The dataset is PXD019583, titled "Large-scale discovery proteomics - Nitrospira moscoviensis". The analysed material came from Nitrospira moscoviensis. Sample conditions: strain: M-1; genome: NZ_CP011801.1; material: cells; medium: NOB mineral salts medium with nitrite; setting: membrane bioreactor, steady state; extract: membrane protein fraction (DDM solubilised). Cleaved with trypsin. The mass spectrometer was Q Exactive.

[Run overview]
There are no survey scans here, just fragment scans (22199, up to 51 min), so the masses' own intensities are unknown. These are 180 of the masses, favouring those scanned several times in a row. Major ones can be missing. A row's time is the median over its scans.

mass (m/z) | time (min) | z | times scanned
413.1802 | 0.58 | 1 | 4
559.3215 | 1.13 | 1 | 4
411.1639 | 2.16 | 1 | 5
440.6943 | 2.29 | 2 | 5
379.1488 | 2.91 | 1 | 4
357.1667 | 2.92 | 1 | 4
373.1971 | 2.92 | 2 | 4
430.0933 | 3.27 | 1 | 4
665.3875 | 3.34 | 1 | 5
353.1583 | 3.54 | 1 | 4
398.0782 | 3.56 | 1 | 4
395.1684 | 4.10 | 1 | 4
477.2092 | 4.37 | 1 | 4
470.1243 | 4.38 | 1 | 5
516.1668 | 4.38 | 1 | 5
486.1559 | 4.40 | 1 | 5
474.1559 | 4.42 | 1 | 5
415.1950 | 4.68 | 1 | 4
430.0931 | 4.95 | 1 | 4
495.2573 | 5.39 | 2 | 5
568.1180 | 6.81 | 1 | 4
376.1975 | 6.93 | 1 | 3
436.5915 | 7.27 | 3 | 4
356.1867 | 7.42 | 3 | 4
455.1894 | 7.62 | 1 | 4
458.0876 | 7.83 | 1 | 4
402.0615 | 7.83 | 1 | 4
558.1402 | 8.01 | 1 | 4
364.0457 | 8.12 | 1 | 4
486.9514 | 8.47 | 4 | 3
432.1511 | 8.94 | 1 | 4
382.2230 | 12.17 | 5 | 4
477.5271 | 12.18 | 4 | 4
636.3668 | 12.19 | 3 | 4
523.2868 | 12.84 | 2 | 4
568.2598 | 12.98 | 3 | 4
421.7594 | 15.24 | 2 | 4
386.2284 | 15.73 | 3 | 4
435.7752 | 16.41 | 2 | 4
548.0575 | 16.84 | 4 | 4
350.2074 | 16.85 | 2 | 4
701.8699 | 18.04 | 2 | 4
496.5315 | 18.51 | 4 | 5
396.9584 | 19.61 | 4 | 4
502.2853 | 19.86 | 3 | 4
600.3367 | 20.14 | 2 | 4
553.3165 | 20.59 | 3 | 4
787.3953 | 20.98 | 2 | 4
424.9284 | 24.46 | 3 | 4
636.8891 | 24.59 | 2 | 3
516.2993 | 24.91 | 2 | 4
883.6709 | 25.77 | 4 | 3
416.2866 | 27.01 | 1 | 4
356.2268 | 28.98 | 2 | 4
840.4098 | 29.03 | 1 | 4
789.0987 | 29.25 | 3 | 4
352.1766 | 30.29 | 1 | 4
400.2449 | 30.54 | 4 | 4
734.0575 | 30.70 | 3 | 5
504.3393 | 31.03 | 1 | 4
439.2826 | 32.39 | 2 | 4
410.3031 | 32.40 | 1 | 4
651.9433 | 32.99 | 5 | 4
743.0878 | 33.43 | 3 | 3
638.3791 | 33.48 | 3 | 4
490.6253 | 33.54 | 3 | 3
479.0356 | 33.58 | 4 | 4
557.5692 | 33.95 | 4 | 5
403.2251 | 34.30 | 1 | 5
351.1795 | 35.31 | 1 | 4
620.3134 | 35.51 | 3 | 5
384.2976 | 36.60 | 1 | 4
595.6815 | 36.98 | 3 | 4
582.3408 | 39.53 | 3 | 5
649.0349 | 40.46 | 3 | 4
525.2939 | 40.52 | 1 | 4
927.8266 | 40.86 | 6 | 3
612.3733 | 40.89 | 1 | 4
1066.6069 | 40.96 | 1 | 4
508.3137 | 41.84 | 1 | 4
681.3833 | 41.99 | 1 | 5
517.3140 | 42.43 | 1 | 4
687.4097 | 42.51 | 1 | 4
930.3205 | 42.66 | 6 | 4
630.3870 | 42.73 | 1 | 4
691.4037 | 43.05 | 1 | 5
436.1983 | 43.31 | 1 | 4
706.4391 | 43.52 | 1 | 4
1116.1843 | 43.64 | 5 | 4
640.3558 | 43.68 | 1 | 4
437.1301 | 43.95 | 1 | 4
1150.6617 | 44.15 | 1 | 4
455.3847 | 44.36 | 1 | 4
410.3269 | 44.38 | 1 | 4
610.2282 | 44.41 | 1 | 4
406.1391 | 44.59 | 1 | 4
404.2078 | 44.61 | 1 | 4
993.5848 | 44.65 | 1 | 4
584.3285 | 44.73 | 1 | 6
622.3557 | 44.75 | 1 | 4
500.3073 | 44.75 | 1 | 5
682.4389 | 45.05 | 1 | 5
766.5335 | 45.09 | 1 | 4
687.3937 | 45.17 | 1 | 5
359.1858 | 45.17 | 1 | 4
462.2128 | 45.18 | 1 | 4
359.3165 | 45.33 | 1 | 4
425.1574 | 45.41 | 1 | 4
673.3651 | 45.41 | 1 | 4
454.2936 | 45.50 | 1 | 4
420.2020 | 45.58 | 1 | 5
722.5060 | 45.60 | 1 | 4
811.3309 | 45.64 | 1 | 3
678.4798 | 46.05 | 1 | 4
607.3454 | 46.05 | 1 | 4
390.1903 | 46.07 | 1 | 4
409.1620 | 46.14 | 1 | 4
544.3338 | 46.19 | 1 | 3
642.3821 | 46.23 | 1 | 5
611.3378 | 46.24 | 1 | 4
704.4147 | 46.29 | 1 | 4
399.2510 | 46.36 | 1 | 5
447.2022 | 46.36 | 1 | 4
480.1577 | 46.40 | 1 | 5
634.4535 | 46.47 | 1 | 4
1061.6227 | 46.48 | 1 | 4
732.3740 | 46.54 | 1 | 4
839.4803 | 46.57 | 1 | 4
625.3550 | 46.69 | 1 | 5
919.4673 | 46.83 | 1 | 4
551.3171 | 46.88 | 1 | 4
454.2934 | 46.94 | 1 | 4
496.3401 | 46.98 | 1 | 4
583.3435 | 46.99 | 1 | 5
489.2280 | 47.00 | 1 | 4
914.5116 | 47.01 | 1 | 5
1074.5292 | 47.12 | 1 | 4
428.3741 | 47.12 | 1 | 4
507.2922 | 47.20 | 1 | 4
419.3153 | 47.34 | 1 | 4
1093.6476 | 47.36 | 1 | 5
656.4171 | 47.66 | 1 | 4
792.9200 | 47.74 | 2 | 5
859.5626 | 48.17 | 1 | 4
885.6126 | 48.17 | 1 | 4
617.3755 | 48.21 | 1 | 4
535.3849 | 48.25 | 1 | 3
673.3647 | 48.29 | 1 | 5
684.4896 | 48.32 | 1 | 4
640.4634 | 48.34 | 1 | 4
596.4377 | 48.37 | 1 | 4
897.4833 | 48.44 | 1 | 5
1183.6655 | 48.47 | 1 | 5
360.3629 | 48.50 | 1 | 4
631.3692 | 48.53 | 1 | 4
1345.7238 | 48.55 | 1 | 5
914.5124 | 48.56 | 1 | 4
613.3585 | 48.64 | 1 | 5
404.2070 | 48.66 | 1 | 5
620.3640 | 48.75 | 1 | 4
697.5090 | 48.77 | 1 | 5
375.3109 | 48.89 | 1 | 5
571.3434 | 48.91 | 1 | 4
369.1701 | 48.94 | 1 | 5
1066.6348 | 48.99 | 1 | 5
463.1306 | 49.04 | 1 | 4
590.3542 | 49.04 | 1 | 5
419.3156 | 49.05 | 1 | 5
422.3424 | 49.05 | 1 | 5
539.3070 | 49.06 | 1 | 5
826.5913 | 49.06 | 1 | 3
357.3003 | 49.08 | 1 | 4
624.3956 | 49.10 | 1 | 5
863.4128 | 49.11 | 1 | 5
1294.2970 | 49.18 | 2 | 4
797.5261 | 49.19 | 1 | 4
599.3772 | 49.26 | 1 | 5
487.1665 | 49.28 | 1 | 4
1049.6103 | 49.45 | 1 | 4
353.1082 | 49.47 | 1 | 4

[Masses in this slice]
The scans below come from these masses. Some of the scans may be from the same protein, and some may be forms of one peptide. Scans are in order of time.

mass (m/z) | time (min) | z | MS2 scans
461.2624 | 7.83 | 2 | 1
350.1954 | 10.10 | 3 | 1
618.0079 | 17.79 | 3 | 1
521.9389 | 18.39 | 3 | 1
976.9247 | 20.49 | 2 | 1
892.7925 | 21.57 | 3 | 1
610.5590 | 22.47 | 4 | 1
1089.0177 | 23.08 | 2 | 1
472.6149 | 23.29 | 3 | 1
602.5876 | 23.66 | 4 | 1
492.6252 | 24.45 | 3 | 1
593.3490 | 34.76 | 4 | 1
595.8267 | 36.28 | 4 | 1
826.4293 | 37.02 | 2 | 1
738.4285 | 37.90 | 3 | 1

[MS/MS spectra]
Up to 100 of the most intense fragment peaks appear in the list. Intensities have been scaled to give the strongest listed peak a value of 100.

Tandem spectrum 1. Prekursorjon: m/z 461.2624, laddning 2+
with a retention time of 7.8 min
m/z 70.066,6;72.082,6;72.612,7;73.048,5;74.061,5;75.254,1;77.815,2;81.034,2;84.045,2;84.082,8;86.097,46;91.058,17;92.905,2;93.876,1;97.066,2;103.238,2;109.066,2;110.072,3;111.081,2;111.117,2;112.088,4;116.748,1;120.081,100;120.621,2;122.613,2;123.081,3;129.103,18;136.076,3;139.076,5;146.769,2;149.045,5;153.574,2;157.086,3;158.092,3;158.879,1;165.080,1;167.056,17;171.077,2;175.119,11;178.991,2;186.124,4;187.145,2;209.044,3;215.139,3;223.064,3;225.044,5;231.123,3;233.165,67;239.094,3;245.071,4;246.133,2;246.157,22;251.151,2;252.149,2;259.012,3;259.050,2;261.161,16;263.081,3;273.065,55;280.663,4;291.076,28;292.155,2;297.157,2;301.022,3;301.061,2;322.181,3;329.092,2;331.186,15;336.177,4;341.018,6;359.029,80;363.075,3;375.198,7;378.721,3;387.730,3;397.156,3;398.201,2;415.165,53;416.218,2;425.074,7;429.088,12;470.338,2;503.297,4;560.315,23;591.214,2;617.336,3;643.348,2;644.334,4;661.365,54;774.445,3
Assigned peaks: F immonium at 120.081, a2 at 233.165, y6 at 661.365, L/I immonium at 86.097, y5 at 560.315, y2 at 246.157, b2 at 261.161, y6(2+) at 331.186, y1 at 175.119, K-17 immonium at 84.082, y3 at 375.198, T immonium at 74.061, y5(2+) at 280.663, y6-17 at 644.334, internal GK at 186.124, y4 at 503.297, R-17 immonium at 112.088, y7 at 774.445, y7(2+) at 387.730, internal LT at 215.139, y7-18(2+) at 378.721, y6-18(2+) at 322.181, y1-17 at 158.092, internal TGKE at 416.218, internal LT-28 at 187.145, y4(2+) at 252.149, E-18 immonium at 84.045, y6-18 at 643.348
Candidate: FLTGKEAR
Confidence: 99%

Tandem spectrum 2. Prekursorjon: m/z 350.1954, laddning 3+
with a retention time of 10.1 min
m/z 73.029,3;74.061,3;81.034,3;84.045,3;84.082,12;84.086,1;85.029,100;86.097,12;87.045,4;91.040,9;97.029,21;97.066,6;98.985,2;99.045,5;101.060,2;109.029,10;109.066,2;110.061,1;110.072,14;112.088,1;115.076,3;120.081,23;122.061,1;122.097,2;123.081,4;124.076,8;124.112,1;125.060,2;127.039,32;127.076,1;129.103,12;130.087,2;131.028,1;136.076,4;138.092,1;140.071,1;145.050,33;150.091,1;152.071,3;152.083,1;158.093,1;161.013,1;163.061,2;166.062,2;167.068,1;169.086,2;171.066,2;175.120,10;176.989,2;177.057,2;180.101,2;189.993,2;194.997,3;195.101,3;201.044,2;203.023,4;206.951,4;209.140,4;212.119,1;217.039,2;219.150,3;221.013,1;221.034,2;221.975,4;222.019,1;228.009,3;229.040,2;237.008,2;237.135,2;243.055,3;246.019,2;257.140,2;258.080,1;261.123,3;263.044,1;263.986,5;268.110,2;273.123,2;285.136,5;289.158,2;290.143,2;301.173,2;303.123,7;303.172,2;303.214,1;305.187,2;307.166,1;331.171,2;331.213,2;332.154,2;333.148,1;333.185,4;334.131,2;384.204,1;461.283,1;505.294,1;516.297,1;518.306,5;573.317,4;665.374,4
Assigned peaks: F immonium at 120.081, H immonium at 110.072, K-17 immonium at 84.082, y1 at 175.120, y5 at 518.306, b2 at 285.136, y6 at 665.374, T immonium at 74.061, y8(3+) at 301.173, a2 at 257.140, y2 at 303.214, y4 at 461.283, b3 at 384.204, y1-17 at 158.093, R-17 immonium at 112.088
Candidate: FHVFGGTKR
Confidence: 85%

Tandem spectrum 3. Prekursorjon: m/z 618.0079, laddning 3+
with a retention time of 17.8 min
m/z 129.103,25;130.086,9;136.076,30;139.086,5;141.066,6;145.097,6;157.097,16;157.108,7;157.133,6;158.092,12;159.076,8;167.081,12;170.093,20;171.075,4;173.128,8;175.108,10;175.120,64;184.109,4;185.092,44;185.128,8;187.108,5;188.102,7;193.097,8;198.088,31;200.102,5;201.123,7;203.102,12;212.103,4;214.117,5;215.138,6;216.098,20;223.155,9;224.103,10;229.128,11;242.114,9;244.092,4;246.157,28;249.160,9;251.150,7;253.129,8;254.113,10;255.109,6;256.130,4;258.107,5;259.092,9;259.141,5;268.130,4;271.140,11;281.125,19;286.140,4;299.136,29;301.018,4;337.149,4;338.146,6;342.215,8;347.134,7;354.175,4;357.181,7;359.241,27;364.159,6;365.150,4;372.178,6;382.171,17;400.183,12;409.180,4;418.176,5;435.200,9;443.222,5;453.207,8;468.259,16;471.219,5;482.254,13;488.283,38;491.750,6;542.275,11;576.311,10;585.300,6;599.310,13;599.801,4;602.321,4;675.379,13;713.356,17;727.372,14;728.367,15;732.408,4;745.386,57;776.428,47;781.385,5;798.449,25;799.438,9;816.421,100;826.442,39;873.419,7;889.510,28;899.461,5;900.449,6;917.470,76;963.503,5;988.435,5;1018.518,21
Assigned peaks: y1 at 175.120, y7 at 776.428, b7 at 826.442, y8 at 889.510, a7 at 798.449, b6 at 713.356, b8(2+) at 482.254, y6 at 675.379, y1-17 at 158.092, y5 at 576.311, b6(2+) at 357.181, y1-18 at 157.108, b5 at 585.300, b8 at 963.503, y2-17 at 259.141
Candidate: IREGEQLHLTVNSVTR
Confidence: 99%

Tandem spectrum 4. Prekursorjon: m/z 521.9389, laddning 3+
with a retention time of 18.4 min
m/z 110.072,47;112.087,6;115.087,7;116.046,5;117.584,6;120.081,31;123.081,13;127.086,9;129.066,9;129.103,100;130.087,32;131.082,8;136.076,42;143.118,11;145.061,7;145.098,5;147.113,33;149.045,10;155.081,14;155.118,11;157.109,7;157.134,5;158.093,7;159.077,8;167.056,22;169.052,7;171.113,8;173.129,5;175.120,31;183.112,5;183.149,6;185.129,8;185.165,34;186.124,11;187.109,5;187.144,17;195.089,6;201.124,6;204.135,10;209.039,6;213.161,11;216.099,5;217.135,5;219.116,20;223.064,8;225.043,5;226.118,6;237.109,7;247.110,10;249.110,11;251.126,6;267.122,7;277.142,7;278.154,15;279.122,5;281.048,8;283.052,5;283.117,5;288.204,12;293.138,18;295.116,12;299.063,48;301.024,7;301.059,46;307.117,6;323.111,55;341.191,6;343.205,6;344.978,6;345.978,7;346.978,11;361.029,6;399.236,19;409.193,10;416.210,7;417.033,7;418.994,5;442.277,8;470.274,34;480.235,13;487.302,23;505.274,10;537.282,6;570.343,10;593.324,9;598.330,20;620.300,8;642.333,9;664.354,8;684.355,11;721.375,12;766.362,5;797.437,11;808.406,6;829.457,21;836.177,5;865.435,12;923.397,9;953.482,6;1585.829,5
Assigned peaks: y1-18 at 129.103, b4 at 470.274, y1 at 147.113, y1-17 at 130.087, b5 at 598.330, b3 at 399.236, y2 at 278.154, y4 at 480.235, y7 at 721.375, y9 at 865.435, y3 at 409.193, b2-17(2+) at 127.086, a4 at 442.277, y6 at 664.354, b6-18(2+) at 341.191, y8 at 808.406, R-17 immonium at 112.087, b10-18 at 953.482
Candidate: RIEAQTGSGALAMMK
Confidence: 99%

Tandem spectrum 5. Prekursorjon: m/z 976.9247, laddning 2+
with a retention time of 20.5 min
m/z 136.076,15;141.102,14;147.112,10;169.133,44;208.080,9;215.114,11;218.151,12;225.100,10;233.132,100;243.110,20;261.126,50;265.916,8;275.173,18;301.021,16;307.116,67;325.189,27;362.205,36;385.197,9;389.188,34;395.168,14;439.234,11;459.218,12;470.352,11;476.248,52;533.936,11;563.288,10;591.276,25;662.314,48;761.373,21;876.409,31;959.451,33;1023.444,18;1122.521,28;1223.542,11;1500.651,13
Assigned peaks: a2 at 233.132, y5 at 476.248, b2 at 261.126, y7 at 662.314, y4 at 362.205, b3 at 389.188, y10-64 at 959.451, y9 at 876.409, b3-64 at 325.189, y6 at 591.276, internal QN at 243.110, y10 at 1023.444, y3 at 275.173, Y immonium at 136.076, y5-17 at 459.218, y2 at 218.151, internal QN-28 at 215.114, b4-64 at 439.234, y1 at 147.112
Candidate: M[+15.9949]IQNYTYM[+15.9949]DVADNSGAK
Confidence: 99%

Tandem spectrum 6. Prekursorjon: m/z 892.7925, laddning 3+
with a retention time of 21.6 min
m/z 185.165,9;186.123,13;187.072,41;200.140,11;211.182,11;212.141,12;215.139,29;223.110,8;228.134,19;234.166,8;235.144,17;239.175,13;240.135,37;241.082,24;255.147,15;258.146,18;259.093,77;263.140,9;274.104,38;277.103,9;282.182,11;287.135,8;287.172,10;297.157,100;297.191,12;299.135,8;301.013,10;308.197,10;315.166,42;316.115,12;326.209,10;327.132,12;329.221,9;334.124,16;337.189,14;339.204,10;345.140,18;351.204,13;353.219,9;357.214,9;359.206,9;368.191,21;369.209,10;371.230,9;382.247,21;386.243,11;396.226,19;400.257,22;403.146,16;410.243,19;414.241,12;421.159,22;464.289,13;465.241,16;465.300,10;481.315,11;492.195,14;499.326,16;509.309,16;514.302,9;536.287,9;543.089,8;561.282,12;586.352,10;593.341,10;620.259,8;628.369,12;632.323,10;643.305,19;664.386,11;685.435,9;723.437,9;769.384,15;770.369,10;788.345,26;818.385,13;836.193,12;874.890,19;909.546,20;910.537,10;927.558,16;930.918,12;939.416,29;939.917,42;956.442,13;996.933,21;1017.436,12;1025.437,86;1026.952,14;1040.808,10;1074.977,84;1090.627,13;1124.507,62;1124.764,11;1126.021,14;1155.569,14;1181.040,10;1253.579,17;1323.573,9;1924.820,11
Assigned peaks: internal PAQ at 297.157, y2-18 at 259.093, internal SGE at 274.104, internal APA at 240.135, a2 at 215.139, y10-17 at 939.416, y8 at 788.345, y4 at 421.159, b8-18 at 909.546, y17(2+) at 874.890, internal ASGE at 345.140, b4 at 499.326, b8 at 927.558, y3 at 334.124, y4-18 at 403.146, y12 at 1155.569, y5 at 492.195, internal PAPA at 337.189, y10 at 956.442, b9 at 1090.627, b5 at 628.369, internal AKP at 297.191, y3-18 at 316.115, b4-18 at 481.315, internal KKE at 386.243, b8-17 at 910.537, y2 at 277.103, internal PAPAQA at 536.287, b6-18 at 723.437, b3-18 at 353.219, b3 at 371.230, y6 at 620.259, internal QAS at 287.135
Candidate: EIKKELSVYVDDTAKPAPAQASGEE at M+1
Confidence: 95%

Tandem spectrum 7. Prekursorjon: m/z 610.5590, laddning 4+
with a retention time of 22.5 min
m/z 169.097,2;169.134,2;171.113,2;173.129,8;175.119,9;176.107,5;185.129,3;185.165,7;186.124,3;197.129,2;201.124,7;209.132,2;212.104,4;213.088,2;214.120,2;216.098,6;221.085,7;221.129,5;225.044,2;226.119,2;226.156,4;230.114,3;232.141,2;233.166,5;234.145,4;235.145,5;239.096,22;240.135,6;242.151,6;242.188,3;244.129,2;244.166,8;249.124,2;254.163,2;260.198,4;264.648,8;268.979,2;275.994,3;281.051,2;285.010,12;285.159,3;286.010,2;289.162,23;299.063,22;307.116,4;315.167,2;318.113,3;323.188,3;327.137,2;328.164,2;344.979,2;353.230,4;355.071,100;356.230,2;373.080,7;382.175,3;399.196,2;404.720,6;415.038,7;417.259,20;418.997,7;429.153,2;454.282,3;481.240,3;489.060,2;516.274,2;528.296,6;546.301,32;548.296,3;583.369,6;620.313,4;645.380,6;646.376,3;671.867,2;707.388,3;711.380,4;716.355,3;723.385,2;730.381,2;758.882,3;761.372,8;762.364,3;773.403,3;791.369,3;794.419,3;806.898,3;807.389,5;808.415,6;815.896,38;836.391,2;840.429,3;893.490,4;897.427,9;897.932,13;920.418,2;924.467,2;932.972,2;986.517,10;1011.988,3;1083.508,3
Assigned peaks: b13(2+) at 815.896, y5 at 546.301, y3 at 289.162, y4 at 417.259, b14(2+) 13C at 897.932, y1 at 175.119, b14(2+) at 897.427, y5-18(2+) at 264.648, y19(3+) at 761.372, y7(2+) at 404.720, b13-17(2+) at 807.389, b3 at 353.230, b6 at 711.380, b10(2+) at 620.313, y6(2+) at 323.188, b9 at 1083.508, b7 at 840.429, b13-18(2+) at 806.898, b4 at 454.282, y4(2+) at 209.132, b2 at 254.163, y2 at 232.141, internal EKG at 315.167
Candidate: RPVTQEEQDRIYDYVEKGGR at M+1
Confidence: 99%

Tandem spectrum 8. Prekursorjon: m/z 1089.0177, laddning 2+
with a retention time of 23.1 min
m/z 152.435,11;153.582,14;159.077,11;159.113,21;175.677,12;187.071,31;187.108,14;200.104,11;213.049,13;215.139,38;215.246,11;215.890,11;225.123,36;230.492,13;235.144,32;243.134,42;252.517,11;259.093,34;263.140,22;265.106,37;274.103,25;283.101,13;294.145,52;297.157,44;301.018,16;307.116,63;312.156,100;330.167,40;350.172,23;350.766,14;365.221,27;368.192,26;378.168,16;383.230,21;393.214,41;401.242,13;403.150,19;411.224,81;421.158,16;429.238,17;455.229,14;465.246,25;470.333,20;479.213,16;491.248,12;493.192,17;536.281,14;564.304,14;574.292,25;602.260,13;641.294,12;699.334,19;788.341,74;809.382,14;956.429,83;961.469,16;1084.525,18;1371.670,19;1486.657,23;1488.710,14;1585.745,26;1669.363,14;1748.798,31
Assigned peaks: b3-18 at 312.156, y10 at 956.429, b4-18 at 411.224, y8 at 788.341, internal PAQ at 297.157, b2 at 243.134, b3 at 330.167, a2 at 215.139, b2-18 at 225.123, y2-18 at 259.093, internal VY-28 at 235.144, internal GE at 187.071, y17 at 1748.798, internal APAQ at 368.192, y16 at 1585.745, internal PAPAQ at 465.246, internal SGE at 274.103, b5-18 at 574.292, y15 at 1486.657, internal SVY at 350.172, internal VY at 263.140, internal SV-28 at 159.113, b13-18 at 1371.670, y4-18 at 403.150, y11 at 1084.525, internal YVDD at 493.192, b4 at 429.238, y4 at 421.158, internal YVD at 378.168, internal SV at 187.108, internal PAPAQA at 536.281, a4 at 401.242, internal AQ at 200.104, internal AS at 159.077
Candidate: ELSVYVDDTAKPAPAQASGEE
Confidence: 90%

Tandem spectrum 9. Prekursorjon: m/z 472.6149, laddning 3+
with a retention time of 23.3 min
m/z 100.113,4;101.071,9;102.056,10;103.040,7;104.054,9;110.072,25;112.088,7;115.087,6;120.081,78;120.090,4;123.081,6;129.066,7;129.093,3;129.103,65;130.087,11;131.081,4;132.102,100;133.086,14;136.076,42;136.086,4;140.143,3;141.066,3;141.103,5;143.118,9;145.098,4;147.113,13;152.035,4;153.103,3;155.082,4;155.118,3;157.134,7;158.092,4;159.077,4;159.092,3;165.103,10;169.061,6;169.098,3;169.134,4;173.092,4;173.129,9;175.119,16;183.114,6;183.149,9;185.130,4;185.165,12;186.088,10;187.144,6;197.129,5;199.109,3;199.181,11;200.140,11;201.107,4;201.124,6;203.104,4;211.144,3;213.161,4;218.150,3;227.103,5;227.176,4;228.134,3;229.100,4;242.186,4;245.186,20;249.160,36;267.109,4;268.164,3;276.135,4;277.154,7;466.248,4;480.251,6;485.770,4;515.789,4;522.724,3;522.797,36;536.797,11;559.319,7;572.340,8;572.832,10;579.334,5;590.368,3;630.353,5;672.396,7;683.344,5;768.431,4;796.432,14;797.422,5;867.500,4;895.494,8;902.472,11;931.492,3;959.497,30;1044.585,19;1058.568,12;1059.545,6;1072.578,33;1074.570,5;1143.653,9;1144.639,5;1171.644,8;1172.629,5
Assigned peaks: none made
Candidate: no peptide assigned

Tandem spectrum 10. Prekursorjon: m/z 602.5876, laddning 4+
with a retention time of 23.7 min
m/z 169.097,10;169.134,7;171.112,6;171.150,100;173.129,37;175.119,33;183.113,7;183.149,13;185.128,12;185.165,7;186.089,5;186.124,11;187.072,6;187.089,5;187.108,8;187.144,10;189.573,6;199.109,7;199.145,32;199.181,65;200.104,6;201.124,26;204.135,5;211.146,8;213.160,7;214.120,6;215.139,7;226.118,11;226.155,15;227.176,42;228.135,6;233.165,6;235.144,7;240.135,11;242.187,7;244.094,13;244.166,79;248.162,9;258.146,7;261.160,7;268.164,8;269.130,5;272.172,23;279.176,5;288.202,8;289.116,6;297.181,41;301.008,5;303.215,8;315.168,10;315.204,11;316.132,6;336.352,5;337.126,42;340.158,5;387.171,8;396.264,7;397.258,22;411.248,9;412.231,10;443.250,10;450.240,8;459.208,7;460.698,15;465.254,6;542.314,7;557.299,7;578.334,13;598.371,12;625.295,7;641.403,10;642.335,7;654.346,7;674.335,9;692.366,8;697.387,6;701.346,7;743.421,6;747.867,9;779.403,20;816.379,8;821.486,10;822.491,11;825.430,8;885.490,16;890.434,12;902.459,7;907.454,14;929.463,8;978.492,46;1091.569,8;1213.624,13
Assigned peaks: a2 at 171.150, y2 at 244.166, b2 at 199.145, y9 at 885.490, y2-18 at 226.155, y3 at 315.204, y7 at 641.403, internal SLN at 315.168, y9(2+) at 443.250, y9-64 at 821.486, y9-64(2+) at 411.248, internal PM[+15.9949]AA at 387.171, b3-18 at 268.164, b8(2+) at 450.240, internal IKGP at 396.264, internal AAA at 214.120, internal PM[+15.9949]A at 316.132
Candidate: VVSLNEKEDIKGPLPM[+15.9949]AAALAPK
Confidence: 90%

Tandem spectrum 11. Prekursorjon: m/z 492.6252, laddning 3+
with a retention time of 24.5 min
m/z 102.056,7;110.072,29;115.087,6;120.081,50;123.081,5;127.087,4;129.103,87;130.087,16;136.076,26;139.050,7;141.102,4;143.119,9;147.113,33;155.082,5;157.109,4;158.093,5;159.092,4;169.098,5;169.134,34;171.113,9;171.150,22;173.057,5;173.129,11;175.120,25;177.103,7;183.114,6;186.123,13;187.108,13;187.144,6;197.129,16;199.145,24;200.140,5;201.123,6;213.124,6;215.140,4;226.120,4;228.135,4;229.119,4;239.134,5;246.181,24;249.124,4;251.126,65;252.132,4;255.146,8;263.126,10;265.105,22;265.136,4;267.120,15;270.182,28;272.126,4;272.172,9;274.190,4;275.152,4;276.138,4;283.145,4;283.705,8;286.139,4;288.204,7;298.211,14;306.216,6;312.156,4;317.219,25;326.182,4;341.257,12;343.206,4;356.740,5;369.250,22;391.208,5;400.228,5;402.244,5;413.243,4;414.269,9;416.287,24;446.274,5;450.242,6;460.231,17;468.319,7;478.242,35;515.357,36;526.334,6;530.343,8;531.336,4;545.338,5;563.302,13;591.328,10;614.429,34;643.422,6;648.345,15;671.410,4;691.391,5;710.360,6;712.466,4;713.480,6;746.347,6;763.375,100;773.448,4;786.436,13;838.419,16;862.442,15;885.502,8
Assigned peaks: b7 at 763.375, y1-18 at 129.103, y5 at 515.357, b4 at 478.242, y6 at 614.429, y1 at 147.113, internal VVA at 270.182, Y immonium at 136.076, y3 at 317.219, y2 at 246.181, y4 at 416.287, internal VVVA at 369.250, b4-18 at 460.231, y1-17 at 130.087, b6 at 648.345, b8 at 862.442, internal VVV at 298.211, b5 at 591.328, b7-17 at 746.347, b3 at 391.208, internal GDV at 272.126, internal DVVV at 413.243, internal LGD at 286.139
Candidate: RYASLGDVVVVAVK
Confidence: 99%

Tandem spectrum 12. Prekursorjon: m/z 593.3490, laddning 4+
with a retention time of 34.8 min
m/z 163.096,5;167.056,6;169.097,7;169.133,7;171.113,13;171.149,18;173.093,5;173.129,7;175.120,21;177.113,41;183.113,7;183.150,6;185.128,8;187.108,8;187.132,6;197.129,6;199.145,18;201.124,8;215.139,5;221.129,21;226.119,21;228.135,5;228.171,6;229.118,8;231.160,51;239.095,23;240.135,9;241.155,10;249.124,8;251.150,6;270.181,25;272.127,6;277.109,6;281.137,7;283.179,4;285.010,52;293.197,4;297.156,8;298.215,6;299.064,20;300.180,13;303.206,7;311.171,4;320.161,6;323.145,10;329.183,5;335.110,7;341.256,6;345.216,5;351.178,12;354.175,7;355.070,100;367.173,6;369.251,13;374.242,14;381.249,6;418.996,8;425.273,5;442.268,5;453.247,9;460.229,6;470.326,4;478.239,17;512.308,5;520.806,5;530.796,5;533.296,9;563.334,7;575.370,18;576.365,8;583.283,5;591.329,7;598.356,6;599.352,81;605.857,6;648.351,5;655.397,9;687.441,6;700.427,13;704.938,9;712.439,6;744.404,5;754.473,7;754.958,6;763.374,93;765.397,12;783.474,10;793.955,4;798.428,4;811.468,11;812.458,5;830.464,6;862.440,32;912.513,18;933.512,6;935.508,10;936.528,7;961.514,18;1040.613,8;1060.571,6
Assigned peaks: b7 at 763.374, y6 at 599.352, b8 at 862.440, internal VVA at 270.181, b9 at 961.514, y9 at 912.513, b4 at 478.239, y4 at 374.242, internal VVVA at 369.251, y6(2+) at 300.180, y8 at 783.474, y14(2+) at 704.938, y13(2+) at 655.397, internal PQAGV at 453.247, y10 at 1040.613, internal PQA at 297.156, a5 at 563.334, internal PQAG at 354.175, b5 at 591.329, y15(2+) at 754.473, y3 at 303.206, y2-18 at 228.171, internal GDV at 272.127, b10 at 1060.571, internal VVV at 298.215, b4-18 at 460.229, a9 at 933.512, y7 at 712.439, y12(2+) at 605.857, b10(2+) at 530.796, internal AGV at 228.135, b6 at 648.351, y10(2+) at 520.806, internal KEA at 329.183, internal KEAI at 442.268, internal KEA-18 at 311.171, b15(2+) at 793.955
Candidate: RYASLGDVVVVAVKEAIPQAGVK at M+1
Confidence: 99%

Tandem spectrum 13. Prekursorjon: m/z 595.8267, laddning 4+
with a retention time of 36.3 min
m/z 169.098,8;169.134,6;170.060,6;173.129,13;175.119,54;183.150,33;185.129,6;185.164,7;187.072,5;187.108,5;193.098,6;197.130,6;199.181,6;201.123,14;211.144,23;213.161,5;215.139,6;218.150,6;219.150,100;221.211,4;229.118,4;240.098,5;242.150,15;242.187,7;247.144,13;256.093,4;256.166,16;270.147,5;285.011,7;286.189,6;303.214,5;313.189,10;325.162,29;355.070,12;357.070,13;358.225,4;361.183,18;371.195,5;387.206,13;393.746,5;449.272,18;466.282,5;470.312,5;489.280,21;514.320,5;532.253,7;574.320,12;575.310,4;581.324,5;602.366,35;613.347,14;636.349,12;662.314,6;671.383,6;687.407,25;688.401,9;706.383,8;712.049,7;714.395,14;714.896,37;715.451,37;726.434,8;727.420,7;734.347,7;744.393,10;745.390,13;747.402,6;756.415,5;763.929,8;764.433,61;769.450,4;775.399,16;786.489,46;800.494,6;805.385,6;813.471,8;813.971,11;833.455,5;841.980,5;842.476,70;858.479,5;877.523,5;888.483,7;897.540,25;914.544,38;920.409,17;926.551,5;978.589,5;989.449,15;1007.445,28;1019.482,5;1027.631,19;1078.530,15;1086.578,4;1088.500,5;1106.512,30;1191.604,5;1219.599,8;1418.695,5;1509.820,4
Assigned peaks: a2 at 219.150, y1 at 175.119, y7 at 786.489, y8 at 914.544, y6 at 715.451, y5 at 602.366, y4 at 489.280, y9 at 1027.631, y3 at 361.183, b2 at 247.144, internal LQA at 313.189, y14-17(2+) at 756.415, y9(2+) at 514.320, y7(2+) at 393.746, y6(2+) at 358.225, y7-17 at 769.450
Candidate: FVGYDRLEADSVLQAILKGER at M+1
Confidence: 90%

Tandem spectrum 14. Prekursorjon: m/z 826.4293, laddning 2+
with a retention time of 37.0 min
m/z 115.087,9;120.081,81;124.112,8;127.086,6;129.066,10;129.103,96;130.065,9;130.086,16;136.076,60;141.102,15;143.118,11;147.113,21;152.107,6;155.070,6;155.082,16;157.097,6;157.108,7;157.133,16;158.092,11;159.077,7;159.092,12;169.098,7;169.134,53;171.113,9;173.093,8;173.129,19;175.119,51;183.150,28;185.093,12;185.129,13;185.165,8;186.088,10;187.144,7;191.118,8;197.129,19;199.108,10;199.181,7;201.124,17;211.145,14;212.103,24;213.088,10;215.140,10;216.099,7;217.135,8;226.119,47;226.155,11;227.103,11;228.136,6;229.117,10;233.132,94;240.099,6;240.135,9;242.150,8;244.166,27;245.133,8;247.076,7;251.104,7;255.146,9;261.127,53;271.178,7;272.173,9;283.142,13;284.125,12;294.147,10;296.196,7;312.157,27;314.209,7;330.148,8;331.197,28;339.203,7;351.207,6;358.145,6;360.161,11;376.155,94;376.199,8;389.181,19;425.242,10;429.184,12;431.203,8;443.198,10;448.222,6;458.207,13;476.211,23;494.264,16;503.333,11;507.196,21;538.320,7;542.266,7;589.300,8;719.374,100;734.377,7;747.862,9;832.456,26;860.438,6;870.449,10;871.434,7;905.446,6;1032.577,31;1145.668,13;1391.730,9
Assigned peaks: y6 at 719.374, y1-18 at 129.103, b3 at 376.155, a2 at 233.132, Y immonium at 136.076, b2 at 261.127, y9 at 1032.577, y3 at 331.197, y2 at 244.166, b3-64 at 312.157, y7 at 832.456, internal PQYS at 476.211, y1 at 147.113, b4 at 507.196, internal PQY at 389.181, b2-64 at 197.129, y1-17 at 130.086, y4 at 494.264, y10 at 1145.668, y2-18 at 226.155, internal IDM at 360.161, b4-64 at 443.198, y12 at 1391.730, internal LSL at 314.209, internal LSL-18 at 296.196, internal LPQ at 339.203, b3-18 at 358.145
Candidate: M[+15.9949]IDMLSLLPQYSPK
Confidence: 99%

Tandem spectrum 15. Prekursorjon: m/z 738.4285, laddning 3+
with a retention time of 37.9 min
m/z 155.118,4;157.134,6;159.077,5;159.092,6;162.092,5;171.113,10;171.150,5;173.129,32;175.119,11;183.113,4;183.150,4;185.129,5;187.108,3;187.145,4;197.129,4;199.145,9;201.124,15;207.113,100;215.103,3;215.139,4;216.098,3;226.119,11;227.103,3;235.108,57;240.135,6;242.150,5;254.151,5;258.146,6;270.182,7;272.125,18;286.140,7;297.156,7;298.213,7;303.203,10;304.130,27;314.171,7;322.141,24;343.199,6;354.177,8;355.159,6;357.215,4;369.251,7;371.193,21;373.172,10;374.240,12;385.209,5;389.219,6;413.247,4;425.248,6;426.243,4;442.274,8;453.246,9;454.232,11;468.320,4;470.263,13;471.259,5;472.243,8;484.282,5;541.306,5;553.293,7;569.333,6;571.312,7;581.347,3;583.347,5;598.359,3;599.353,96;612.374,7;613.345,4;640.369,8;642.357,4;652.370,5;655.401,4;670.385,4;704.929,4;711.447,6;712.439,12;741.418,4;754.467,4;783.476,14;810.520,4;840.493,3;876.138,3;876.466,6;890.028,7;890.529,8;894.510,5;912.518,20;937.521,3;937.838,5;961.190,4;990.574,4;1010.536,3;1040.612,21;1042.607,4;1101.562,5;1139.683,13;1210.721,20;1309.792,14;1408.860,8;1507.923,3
Assigned peaks: a2 at 207.113, y6 at 599.353, b2 at 235.108, internal SL-28 at 173.129, b3-18 at 304.130, b3 at 322.141, y10 at 1040.612, internal GDVV at 371.193, y12 at 1210.721, y9 at 912.518, internal GDV at 272.125, internal SL at 201.124, y13 at 1309.792, y8 at 783.476, y11 at 1139.683, y4 at 374.240, y7 at 712.439, internal PQ at 226.119, internal SLGD at 373.172, internal LG at 171.113, y3 at 303.203, internal VV at 199.145, internal PQAGV at 453.246, y14 at 1408.860, y18(2+) 13C at 890.529, internal PQAG at 354.177, internal VVVA at 369.251, internal VVA at 270.182, internal PQA at 297.156, internal LGD at 286.140, internal VVV at 298.213, y18(2+) at 890.028, internal DVV at 314.171, internal AI-28 at 157.134, internal KE at 258.146, internal KE-18 at 240.135, internal AS at 159.077, y9-18 at 894.510, internal LGDV at 385.209, internal VV-28 at 171.150, internal AI at 185.129, y14(2+) at 704.929, y4-17 at 357.215, y15(2+) at 754.467, y13(2+) at 655.401, internal SL-18 at 183.113, internal DV at 215.103, y15 at 1507.923, internal DV-28 at 187.108
Candidate: YASLGDVVVVAVKEAIPQAGVK
Confidence: 99%

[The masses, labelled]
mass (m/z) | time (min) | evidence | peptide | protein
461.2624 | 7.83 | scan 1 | FLTGKEAR | rpoZ
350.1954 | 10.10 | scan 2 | FHVFGGTKR | rplN
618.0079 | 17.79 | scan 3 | IREGEQLHLTVNSVTR | alaS
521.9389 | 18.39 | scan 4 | RIEAQTGSGALAMMK | alaS
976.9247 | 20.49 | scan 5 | M[+15.9949]IQNYTYM[+15.9949]DVADNSGAK | rplN
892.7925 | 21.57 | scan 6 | EIKKELSVYVDDTAKPAPAQASGEE at M+1 | rpoZ
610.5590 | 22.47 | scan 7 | RPVTQEEQDRIYDYVEKGGR at M+1 | Uncharacterized protein (A0A0K2G9R6)
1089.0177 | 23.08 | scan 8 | ELSVYVDDTAKPAPAQASGEE | rpoZ
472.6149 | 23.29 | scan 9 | unassigned | -
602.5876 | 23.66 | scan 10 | VVSLNEKEDIKGPLPM[+15.9949]AAALAPK | Uncharacterized protein (A0A0K2G9R6)
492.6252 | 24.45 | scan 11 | RYASLGDVVVVAVK | rplN
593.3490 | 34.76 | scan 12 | RYASLGDVVVVAVKEAIPQAGVK at M+1 | rplN
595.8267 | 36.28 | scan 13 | FVGYDRLEADSVLQAILKGER at M+1 | alaS
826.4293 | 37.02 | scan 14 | M[+15.9949]IDMLSLLPQYSPK | rpoZ
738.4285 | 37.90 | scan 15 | YASLGDVVVVAVKEAIPQAGVK | rplN

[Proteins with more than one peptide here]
- Scans 1, 6, 8 and 14: 4 peptides of DNA-directed RNA polymerase subunit omega (rpoZ, A0A0K2GC18). These scans cover residues 1-14, 63-70 and 97-121 of its 121 residues.
- Scans 2, 5, 11, 12 and 15: 5 peptides of Large ribosomal subunit protein uL14 (rplN, A0A0K2G9V3). These scans cover residues 1-17 and 22-53 of its 122 residues.
- Scans 3, 4 and 13: 3 peptides of Alanine--tRNA ligase (alaS, A0A0K2GD80). These scans cover residues 458-478, 543-558 and 695-709 of its 877 residues.
- Scans 7 and 10: 2 peptides of Uncharacterized protein (NITMOv2_1173, A0A0K2G9R6). These scans cover residues 267-286 and 388-410 of its 507 residues.